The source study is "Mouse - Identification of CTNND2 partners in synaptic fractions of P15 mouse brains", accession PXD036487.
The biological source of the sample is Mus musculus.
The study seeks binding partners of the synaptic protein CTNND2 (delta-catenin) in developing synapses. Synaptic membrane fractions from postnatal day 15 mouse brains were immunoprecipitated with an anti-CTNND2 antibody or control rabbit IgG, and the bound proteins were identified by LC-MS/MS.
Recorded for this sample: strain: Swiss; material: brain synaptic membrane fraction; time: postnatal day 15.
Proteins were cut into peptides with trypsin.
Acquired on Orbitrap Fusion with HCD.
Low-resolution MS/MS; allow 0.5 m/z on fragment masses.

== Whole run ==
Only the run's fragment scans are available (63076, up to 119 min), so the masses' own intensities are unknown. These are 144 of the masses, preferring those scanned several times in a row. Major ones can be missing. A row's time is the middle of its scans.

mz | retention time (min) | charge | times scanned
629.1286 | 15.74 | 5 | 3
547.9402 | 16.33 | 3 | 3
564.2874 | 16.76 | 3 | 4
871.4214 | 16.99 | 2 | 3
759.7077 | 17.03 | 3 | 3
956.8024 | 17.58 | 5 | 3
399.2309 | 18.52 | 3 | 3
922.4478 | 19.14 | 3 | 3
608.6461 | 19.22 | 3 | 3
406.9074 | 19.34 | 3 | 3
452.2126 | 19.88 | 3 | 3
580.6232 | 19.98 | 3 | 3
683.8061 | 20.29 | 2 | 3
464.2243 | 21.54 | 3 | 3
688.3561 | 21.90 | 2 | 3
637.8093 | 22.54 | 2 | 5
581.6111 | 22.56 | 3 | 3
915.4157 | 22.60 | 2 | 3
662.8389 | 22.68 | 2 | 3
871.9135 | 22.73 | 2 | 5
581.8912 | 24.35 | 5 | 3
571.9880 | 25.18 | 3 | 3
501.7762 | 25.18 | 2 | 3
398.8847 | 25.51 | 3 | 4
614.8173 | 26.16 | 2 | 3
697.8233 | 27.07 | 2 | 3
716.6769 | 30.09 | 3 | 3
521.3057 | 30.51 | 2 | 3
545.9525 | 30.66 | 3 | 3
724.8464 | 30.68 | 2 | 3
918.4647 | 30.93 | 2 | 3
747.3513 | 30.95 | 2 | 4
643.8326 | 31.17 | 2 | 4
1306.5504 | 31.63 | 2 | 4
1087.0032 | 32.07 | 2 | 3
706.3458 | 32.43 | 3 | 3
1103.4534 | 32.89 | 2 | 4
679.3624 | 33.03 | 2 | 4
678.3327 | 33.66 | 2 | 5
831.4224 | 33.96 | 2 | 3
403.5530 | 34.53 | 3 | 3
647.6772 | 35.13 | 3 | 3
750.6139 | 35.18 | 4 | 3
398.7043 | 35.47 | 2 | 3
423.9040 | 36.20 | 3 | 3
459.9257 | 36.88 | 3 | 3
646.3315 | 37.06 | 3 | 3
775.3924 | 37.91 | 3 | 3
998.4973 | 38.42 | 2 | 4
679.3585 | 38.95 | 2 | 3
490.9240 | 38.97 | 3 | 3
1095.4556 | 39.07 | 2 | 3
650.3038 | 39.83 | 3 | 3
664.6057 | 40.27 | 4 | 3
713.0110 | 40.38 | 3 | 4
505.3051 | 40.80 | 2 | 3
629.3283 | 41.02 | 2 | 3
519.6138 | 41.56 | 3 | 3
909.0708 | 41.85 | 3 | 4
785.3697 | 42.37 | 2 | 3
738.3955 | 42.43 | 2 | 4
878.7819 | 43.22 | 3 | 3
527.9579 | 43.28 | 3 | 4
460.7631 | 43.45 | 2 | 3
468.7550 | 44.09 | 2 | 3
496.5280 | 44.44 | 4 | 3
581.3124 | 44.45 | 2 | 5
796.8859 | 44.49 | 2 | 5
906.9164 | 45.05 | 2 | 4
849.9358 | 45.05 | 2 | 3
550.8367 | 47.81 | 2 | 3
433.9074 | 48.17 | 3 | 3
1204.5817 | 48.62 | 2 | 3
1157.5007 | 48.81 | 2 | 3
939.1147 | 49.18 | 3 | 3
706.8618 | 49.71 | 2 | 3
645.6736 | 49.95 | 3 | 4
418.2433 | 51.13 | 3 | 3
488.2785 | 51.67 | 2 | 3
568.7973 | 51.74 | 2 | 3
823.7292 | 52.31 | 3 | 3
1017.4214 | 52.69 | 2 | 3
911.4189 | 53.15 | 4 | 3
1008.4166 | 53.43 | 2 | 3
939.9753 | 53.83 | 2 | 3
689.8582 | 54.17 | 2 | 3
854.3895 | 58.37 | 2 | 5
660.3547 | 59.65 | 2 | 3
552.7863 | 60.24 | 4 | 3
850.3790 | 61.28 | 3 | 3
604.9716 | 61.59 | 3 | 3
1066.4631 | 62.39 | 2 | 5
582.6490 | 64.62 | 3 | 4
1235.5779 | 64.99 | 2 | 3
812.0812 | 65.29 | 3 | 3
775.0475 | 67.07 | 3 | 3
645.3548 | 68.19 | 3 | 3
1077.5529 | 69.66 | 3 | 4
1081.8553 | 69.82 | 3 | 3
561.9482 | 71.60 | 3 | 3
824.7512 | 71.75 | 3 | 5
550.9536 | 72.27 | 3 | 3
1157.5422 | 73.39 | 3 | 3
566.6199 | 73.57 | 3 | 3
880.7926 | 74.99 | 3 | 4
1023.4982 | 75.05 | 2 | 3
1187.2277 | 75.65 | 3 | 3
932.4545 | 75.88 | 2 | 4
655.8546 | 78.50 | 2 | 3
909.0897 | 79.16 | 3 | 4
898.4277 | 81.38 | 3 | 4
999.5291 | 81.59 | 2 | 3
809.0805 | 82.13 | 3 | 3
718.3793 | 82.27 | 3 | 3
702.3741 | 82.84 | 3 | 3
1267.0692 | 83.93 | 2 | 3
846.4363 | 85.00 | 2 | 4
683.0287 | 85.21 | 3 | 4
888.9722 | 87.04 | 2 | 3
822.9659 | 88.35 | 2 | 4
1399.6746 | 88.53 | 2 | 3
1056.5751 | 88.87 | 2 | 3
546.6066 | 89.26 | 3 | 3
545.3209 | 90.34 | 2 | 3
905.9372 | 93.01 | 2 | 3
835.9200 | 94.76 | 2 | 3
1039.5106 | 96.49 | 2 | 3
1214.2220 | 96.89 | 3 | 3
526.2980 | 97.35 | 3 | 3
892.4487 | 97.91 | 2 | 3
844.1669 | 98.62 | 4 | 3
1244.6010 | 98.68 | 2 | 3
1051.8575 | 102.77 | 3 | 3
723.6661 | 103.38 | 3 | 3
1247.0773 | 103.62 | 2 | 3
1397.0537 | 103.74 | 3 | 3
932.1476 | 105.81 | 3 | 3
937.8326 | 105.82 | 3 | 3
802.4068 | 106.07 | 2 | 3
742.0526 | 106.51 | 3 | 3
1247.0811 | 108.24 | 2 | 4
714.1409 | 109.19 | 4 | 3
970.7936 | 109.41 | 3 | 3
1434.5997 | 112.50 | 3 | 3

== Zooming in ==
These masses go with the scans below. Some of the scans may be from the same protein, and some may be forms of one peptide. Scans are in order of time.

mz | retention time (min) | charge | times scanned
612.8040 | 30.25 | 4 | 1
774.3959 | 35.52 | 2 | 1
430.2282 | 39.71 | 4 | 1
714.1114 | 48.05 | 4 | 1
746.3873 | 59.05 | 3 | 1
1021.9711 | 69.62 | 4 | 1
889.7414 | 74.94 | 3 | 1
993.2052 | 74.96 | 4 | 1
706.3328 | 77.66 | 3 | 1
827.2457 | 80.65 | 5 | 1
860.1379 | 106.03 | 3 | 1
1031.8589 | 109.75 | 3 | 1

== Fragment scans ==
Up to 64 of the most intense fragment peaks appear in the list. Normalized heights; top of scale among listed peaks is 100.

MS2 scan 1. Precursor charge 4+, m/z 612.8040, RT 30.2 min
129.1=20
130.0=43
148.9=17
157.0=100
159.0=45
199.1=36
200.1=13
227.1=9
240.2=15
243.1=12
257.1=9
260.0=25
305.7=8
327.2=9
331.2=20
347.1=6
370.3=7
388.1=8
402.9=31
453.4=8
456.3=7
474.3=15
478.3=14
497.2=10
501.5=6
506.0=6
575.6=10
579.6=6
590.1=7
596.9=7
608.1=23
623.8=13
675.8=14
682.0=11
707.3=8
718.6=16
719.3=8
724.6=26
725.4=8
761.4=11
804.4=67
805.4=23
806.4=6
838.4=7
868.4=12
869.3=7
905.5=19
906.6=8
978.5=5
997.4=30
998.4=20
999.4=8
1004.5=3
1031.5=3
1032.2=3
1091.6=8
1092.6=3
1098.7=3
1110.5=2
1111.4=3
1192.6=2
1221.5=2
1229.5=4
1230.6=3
Peak assignments: 331.2 [y3 +PSK], 478.3 [y4 +F], 707.3 [y6 +TK], 804.4 [y7 +P], 402.9 [y7^2+], 905.5 [y8 +T], 453.4 [y8^2+], 1091.6 [y9 +W], 838.4 [y14^2+], 1031.5 [y17^2+ +QEQ], 260.0 [b2 +MQ], 388.1 [b3 +Q], 1229.5 [b10], 129.1 [y1-H2O], 130.0 [y1-NH3], 243.1 [b2-NH3], 370.3 [b3-H2O], 159.0 [imm W], 805.4 [y7 iso1], 906.6 [y8 iso1], 1092.6 [y9 iso1], 1230.6 [b10 iso1]
Matches:
1) MQQQEQKEQAQWTPTKFPSK - firm, 99%
Source protein: Centrosomal protein of 170 kDa (Cep170, Q6A065)

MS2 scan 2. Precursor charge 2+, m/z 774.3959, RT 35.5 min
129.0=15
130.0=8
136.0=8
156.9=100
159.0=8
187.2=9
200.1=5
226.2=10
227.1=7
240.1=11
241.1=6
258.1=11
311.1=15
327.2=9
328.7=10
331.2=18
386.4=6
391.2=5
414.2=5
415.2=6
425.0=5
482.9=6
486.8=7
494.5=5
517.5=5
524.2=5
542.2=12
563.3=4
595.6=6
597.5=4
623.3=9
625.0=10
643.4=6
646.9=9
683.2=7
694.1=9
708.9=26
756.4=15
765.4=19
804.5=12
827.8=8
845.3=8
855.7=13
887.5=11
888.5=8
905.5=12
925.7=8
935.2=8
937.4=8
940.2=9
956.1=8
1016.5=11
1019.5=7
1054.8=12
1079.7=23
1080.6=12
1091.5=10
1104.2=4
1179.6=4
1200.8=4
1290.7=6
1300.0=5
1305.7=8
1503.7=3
Against scan 1, this peptide measures about 900.41 Da lighter. Recurring here: that scan's y3, y7, y8 and y9.
Peak assignments: 331.2 [y3 +PSK], 804.5 [y7], 905.5 [y8 +T], 1091.5 [y9 +W], 1290.7 [y11 +AQ], 258.1 [b2 +EQ], 643.4 [b5 +AQW], 129.0 [y1-H2O], 887.5 [y8-H2O], 240.1 [b2-H2O], 311.1 [b3-H2O], 765.4 [prec-H2O^2+], 159.0 [imm W]
Matches:
1) EQAQWTPTKFPSK - firm, 98%
Source protein: Centrosomal protein of 170 kDa (Cep170, Q6A065)

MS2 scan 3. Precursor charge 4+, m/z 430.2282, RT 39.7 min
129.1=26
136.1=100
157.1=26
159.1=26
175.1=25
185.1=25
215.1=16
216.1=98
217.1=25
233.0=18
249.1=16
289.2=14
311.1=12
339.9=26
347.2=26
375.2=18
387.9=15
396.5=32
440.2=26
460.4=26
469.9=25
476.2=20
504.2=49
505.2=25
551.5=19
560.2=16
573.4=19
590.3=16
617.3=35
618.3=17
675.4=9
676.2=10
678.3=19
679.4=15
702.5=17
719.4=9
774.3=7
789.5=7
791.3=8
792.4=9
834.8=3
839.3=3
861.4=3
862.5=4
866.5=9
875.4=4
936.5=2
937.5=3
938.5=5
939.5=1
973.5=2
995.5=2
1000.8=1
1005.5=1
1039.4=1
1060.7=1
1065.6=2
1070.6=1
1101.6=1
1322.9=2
Peak assignments: 175.1 [y1 +R], 440.2 [y3 +HQ], 289.2 [y4^2+ +H], 678.3 [y5 +T], 339.9 [y5^2+], 791.3 [y6 +L], 396.5 [y6^2+], 938.5 [y7 +F], 469.9 [y7^2+], 1101.6 [y8 +Y], 551.5 [y8^2+], 375.2 [b3 +RFA], 504.2 [b4 +E], 617.3 [b5 +L], 157.1 [y1-H2O], 560.2 [y4-NH3], 774.3 [y6-NH3], 129.1 [a1], 347.2 [a3], 136.1 [imm Y], 618.3 [b5 iso1], 939.5 [y7 iso1]
Matches:
1) RFAELYFLTHHQR - firm, 99%
Source protein: Zinc finger with KRAB and SCAN domains 16 (Zkscan16, A2ALW2)

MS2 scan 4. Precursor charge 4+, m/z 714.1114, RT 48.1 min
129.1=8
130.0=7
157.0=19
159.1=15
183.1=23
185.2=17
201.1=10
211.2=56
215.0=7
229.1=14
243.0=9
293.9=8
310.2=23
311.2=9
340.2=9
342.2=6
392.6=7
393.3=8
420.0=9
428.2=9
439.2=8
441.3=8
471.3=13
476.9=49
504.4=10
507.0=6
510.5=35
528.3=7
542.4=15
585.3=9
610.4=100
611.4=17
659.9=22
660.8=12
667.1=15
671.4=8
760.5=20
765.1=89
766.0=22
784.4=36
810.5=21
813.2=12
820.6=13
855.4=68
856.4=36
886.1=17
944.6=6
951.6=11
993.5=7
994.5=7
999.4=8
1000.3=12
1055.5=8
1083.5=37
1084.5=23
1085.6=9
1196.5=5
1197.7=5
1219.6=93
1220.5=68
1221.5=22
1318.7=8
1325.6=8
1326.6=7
Peak assignments: 993.5 [y9], 1219.6 [y11 +PE], 610.4 [y11^2+], 1318.7 [y12 +V], 659.9 [y12^2+], 765.1 [y14^2+ +PL], 510.5 [y14^3+], 886.1 [y16^2+ +IE], 951.6 [y17^2+ +M], 1000.3 [y18^2+ +P], 667.1 [y18^3+], 185.2 [b2 +LA], 784.4 [b7], 392.6 [b7^2+], 855.4 [b8 +A], 428.2 [b8^2+], 476.9 [b9^2+ +P], 1083.5 [b10 +M], 542.4 [b10^2+], 1196.5 [b11 +I], 1325.6 [b12 +E], 129.1 [y1-H2O], 820.6 [y15-H2O^2+], 157.0 [a2], 1055.5 [a10], 856.4 [b8 iso1], 1084.5 [b10 iso1], 1220.5 [y11 iso1], 1326.6 [b12 iso1]
Matches:
1) LAARQEDAPMIEPLVPEETKQSSGEK - firm, 99%
Source protein: Band 4.1-like protein 3 (Epb41l3, Q9WV92)

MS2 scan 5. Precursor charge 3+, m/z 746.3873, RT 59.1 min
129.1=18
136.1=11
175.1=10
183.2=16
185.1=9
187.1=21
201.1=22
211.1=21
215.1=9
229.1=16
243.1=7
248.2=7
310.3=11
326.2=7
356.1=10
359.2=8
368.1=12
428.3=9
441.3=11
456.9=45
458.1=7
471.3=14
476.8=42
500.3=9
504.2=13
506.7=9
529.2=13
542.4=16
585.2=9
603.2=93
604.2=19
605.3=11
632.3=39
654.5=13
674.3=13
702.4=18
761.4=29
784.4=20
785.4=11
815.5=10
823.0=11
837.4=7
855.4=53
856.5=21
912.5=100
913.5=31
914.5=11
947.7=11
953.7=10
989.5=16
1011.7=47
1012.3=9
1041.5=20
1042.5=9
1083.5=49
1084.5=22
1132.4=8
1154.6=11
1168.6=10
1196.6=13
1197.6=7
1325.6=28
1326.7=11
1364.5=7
Relative to scan 4, the neutral mass is about 616.28 Da lighter. The peaks in common include that scan's b7, b8, b8^2+, b9^2+, b10, b10^2+, b11 and b12. Shifted by that mass, divided by the ion's charge: scan 4's y11 to 603.2 (y5 here), y12 to 702.4 (y6 here), y14^2+ to 456.9 (y8^2+ here).
Peak assignments: 248.2 [y2 +TK], 603.2 [y5 +PEE], 702.4 [y6 +V], 815.5 [y7 +L], 912.5 [y8 +P], 456.9 [y8^2+], 1041.5 [y9 +E], 1154.6 [y10 +I], 185.1 [b2 +LA], 784.4 [b7], 855.4 [b8 +A], 428.3 [b8^2+], 476.8 [b9^2+ +P], 1083.5 [b10 +M], 542.4 [b10^2+], 1196.6 [b11 +I], 1325.6 [b12 +E], 129.1 [y1-H2O], 359.2 [y3-H2O], 585.2 [y5-H2O], 326.2 [b6-H2O^2+], 837.4 [b8-H2O], 654.5 [b12-H2O^2+], 604.2 [y5 iso1], 785.4 [b7 iso1], 856.5 [b8 iso1], 1042.5 [y9 iso1], 1084.5 [b10 iso1], 1197.6 [b11 iso1], 1326.7 [b12 iso1]
Matches:
1) LAARQEDAPMIEPLVPEETK - firm, 99%
Source protein: Band 4.1-like protein 3 (Epb41l3, Q9WV92)

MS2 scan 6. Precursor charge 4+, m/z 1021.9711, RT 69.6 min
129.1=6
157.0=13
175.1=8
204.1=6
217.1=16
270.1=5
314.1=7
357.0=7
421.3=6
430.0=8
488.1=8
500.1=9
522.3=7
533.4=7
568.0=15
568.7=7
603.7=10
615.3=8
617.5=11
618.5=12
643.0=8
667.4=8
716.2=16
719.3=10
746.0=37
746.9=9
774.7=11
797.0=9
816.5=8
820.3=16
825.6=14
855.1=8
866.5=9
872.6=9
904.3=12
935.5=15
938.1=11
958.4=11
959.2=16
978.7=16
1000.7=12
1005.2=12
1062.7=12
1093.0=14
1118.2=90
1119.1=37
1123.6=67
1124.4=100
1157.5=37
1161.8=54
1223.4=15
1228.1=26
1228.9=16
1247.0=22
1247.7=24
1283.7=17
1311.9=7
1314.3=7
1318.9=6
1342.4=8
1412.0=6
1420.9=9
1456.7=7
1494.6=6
Peak assignments: 533.4 [y4], 719.3 [y6 +GE], 820.3 [y7 +T], 667.4 [y12^2+], 1420.9 [y13 +S], 797.0 [y15^2+ +TA], 1005.2 [y19^2+], 1118.2 [y21^2+ +PE], 746.0 [y21^3+], 1161.8 [y22^2+ +S], 774.7 [y22^3+], 1318.9 [y25^2+ +NSI], 1062.7 [y29^3+], 1157.5 [y32^3+ +TPS], 217.1 [b2 +TD], 500.1 [b5 +EGP], 615.3 [b6 +D], 716.2 [b7 +T], 1247.0 [b23^2+], 129.1 [y1-H2O]
Matches:
1) TDEGPDTPSYN[+0.9840]RDNSISPESDVDTASTISLVTGETERK - tentative, 40%
2) TDEGPDTPSYNRDN[+0.9840]SISPESDVDTASTISLVTGETERK - speculative, 35%
3) TDEGPDTPSYNRDNSISPESDVDTASTISLVTGETERK picked at isotope +1 - speculative, 10%
4) TDEGPDTPSYNR[+0.9840]DNSISPESDVDTASTISLVTGETERK - speculative, 5%
Source protein: Centrosomal protein of 170 kDa (Cep170, Q6A065)

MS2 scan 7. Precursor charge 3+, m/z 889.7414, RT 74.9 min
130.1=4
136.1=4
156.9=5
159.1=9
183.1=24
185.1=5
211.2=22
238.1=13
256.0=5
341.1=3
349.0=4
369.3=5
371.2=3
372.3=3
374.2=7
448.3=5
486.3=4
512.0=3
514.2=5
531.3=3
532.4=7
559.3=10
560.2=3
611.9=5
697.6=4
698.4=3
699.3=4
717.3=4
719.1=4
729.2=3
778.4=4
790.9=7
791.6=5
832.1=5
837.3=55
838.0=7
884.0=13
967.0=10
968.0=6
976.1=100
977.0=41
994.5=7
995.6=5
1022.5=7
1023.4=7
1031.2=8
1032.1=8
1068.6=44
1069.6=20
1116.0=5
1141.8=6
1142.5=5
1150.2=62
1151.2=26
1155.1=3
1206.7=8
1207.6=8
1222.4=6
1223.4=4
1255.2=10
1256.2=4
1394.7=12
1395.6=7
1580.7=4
Peak assignments: 183.1 [y3^2+ +AFK], 778.4 [y6 +EQR], 1022.5 [y8 +ED], 512.0 [y8^2+], 611.9 [y10^2+ +AE], 1394.7 [y12 +GD], 1580.7 [y13 +W], 790.9 [y13^2+], 976.1 [y16^2+ +PSW], 1068.6 [y18^2+ +GQ], 1150.2 [y19^2+ +Y], 1206.7 [y20^2+ +L], 1255.2 [y21^2+ +P], 837.3 [y21^3+], 256.0 [b3 +GTP], 369.3 [b4 +L], 532.4 [b5 +Y], 717.3 [b7 +GQ], 130.1 [y1-NH3], 967.0 [y16-H2O^2+], 238.1 [b3-H2O], 514.2 [b5-H2O], 699.3 [b7-H2O], 136.1 [imm Y], 1395.6 [y12 iso1]
Matches:
1) GTPLYGQPSWWGDAEEDEQRAFK - firm, 99%
Source protein: Centrosomal protein of 170 kDa (Cep170, Q6A065)

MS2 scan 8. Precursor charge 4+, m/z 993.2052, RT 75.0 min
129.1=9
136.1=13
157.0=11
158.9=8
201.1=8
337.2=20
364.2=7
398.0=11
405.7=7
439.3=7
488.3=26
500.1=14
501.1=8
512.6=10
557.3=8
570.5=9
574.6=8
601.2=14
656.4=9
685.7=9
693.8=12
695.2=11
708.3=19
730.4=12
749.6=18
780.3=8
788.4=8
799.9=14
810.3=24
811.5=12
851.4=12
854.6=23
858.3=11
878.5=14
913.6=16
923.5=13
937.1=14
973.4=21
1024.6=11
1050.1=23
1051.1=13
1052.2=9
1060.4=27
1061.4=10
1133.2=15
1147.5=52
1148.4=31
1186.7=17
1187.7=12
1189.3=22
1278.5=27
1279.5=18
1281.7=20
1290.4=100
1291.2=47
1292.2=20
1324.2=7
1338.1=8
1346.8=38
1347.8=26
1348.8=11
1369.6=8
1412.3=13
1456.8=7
Peak assignments: 337.2 [y3 +SCK], 500.1 [y4 +Y], 601.2 [y5 +T], 730.4 [y6 +E], 858.3 [y7 +Q], 973.4 [y8 +D], 1060.4 [y9 +S], 1147.5 [y10 +S], 574.6 [y10^2+], 1278.5 [y11 +M], 1050.1 [y19^2+], 1186.7 [y22^2+ +SSV], 810.3 [b7], 405.7 [b7^2+], 923.5 [b8 +L], 1024.6 [b9 +T], 570.5 [b10^2+ +D], 1369.6 [b12 +DD], 749.6 [b13^2+ +Q], 799.9 [b14^2+ +T], 1189.3 [b22^2+], 1290.4 [b24^2+ +SD], 1346.8 [b25^2+ +I], 1412.3 [b26^2+ +M], 129.1 [y1-H2O], 788.4 [y14-H2O^2+], 136.1 [imm Y], 811.5 [b7 iso1], 1061.4 [y9 iso1], 1148.4 [y10 iso1], 1279.5 [y11 iso1]
Matches:
1) IRQPSIDLTDDDQTSSVPHSAISDIMSSDQETYSCK - firm, 99%
Source protein: Centrosomal protein of 170 kDa (Cep170, Q6A065)

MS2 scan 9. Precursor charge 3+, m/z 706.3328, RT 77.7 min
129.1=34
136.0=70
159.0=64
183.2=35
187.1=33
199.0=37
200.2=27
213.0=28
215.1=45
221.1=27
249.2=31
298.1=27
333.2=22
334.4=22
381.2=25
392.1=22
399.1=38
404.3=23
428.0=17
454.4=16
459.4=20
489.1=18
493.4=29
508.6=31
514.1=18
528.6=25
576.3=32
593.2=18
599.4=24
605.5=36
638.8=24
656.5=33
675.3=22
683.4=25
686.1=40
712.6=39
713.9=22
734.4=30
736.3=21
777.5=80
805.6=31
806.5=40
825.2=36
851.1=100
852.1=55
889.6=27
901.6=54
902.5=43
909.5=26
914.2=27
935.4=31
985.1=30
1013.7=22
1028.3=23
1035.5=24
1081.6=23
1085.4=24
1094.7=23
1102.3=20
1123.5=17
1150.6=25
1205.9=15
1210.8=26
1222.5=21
Peak assignments: 333.2 [y2 +WK], 675.3 [y5 +RGE], 909.5 [y7 +FS], 1123.5 [y9 +VD], 1210.8 [y10 +S], 777.5 [y13^2+ +EDV], 851.1 [y14^2+ +F], 901.6 [y15^2+ +T], 454.4 [b8^2+], 129.1 [y1-H2O], 199.0 [b2-H2O], 298.1 [b3-H2O], 712.6 [y12^2+ or b13-H2O^2+], 159.0 [imm W]
Matches:
1) ESVTFEDVSVDFSRGEWK - firm, 99%
Source protein: Zinc finger with KRAB and SCAN domains 16 (Zkscan16, A2ALW2)

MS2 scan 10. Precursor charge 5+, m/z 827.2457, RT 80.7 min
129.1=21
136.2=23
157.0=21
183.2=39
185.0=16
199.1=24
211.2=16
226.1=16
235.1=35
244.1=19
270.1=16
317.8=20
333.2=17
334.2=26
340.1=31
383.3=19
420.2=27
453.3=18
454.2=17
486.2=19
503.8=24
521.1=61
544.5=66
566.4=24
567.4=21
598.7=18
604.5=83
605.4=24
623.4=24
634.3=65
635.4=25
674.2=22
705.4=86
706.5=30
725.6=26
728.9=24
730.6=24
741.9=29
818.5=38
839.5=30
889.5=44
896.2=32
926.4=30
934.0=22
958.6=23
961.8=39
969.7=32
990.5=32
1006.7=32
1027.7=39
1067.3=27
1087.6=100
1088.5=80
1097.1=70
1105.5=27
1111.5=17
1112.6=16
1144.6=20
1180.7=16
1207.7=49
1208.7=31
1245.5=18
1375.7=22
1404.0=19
Peak assignments: 333.2 [y3 +ASR], 420.2 [y4 +S], 705.4 [y7 +ALT], 818.5 [y8 +L], 889.5 [y9 +A], 990.5 [y10 +T], 1087.6 [y11 +P], 544.5 [y11^2+], 1097.1 [y21^2+], 1375.7 [b13], 244.1 [y2-H2O], 1245.5 [b12-NH3], 317.8 [y6^2+ or b6^2+], 521.1 [b5 or y5], 634.3 [y6 or b6], 706.5 [y7 iso1], 1088.5 [y11 iso1]
Matches:
1) QGSFTIDKPSSNIPIELIPHINKQNSSVPTALALTSASR - good, 90%
Source protein: Centrosomal protein of 170 kDa (Cep170, Q6A065)

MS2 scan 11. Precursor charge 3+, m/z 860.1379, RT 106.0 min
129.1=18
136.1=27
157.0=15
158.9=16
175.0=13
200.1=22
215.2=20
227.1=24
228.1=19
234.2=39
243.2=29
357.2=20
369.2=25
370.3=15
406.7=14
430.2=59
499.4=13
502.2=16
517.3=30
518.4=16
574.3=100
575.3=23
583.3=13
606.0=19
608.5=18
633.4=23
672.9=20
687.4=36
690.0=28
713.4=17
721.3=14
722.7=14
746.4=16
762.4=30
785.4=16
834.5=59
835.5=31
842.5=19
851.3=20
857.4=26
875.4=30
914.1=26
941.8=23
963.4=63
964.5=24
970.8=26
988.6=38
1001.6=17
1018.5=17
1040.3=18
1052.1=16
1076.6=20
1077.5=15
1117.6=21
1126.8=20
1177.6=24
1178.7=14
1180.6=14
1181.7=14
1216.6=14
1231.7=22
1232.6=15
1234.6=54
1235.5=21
Peak assignments: 234.2 [y2 +SK], 430.2 [y4 +PV], 517.3 [y5 +S], 574.3 [y6 +G], 687.4 [y7 +L], 834.5 [y8 +F], 963.4 [y9 +E], 1076.6 [y10 +L], 1177.6 [y11 +T], 1234.6 [y12 +G], 243.2 [b2 +EL], 762.4 [b6], 875.4 [b7 +L], 988.6 [b8 +L], 1117.6 [b9 +E], 1231.7 [b10 +N], 672.9 [b11^2+ +L], 857.4 [b7-H2O], 215.2 [a2], 136.1 [imm Y], 575.3 [y6 iso1], 835.5 [y8 iso1], 964.5 [y9 iso1], 1077.5 [y10 iso1], 1178.7 [y11 iso1], 1232.6 [b10 iso1], 1235.5 [y12 iso1]
Matches:
1) ELYKEVLLENLGTLEFLGSPVSK - firm, 99%
Source protein: Zinc finger with KRAB and SCAN domains 16 (Zkscan16, A2ALW2)

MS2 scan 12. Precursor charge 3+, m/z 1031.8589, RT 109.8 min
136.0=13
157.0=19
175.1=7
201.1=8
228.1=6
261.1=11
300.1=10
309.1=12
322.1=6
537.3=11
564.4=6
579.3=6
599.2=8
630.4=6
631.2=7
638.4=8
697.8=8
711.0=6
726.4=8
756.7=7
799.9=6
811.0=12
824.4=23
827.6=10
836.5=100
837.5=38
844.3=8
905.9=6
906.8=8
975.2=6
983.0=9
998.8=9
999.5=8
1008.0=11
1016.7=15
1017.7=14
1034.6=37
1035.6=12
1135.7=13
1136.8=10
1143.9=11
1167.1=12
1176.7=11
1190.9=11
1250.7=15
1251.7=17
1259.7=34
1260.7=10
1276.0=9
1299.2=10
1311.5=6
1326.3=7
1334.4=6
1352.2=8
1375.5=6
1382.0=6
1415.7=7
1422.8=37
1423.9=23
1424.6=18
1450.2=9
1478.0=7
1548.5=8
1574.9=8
Peak assignments: 175.1 [y1 +R], 322.1 [y2 +F], 564.4 [y4 +LE], 824.4 [y6 +PY], 1034.6 [y8 +PL], 1250.7 [y10 +DT], 1478.0 [y12 +NL], 1574.9 [y13 +P], 836.5 [y14^2+ +P], 983.0 [y24^3+], 261.1 [b2 +FL], 1016.7 [b8], 1259.7 [b10 +QD], 630.4 [b10^2+], 1422.8 [b11 +Y], 827.6 [y14-H2O^2+], 799.9 [b13-H2O^2+], 1135.7 [y9 or b19^2+], 136.0 [imm Y], 1035.6 [y8 iso1], 1260.7 [b10 iso1], 1423.9 [b11 iso1]
Matches:
1) FLDEERLLQDYPPNLDTPLPYLEFR - firm, 99%
Source protein: SH3 and multiple ankyrin repeat domains protein 3 (Shank3, Q4ACU6)

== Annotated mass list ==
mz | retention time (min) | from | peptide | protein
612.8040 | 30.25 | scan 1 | MQQQEQKEQAQWTPTKFPSK | Cep170
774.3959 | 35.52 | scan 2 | EQAQWTPTKFPSK | Cep170
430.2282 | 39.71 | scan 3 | RFAELYFLTHHQR | Zkscan16
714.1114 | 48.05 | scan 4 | LAARQEDAPMIEPLVPEETKQSSGEK | Epb41l3
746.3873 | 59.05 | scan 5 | LAARQEDAPMIEPLVPEETK | Epb41l3
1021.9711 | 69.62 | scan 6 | TDEGPDTPSYN[+0.9840]RDNSISPESDVDTASTISLVTGETERK (modification uncertain) | Cep170
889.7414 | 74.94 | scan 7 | GTPLYGQPSWWGDAEEDEQRAFK | Cep170
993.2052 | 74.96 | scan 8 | IRQPSIDLTDDDQTSSVPHSAISDIMSSDQETYSCK | Cep170
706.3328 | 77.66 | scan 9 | ESVTFEDVSVDFSRGEWK | Zkscan16
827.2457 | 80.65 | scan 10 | QGSFTIDKPSSNIPIELIPHINKQNSSVPTALALTSASR | Cep170
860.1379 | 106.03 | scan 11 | ELYKEVLLENLGTLEFLGSPVSK | Zkscan16
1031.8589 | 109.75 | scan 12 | FLDEERLLQDYPPNLDTPLPYLEFR | Shank3

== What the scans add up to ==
- Scans 1, 2, 6, 7, 8 and 10: 6 peptides of Centrosomal protein of 170 kDa (Cep170, Q6A065). These scans cover residues 172-194, 740-759, 827-865, 906-943 and 1004-1039 of its 1588 residues.
- Scans 3, 9 and 11: 3 peptides of Zinc finger with KRAB and SCAN domains 16 (Zkscan16, A2ALW2). These scans cover residues 168-185, 193-215 and 491-503 of its 728 residues.
- Scans 4 and 5: 2 peptides of Band 4.1-like protein 3 (Epb41l3, Q9WV92). These scans cover residues 605-630 of its 929 residues.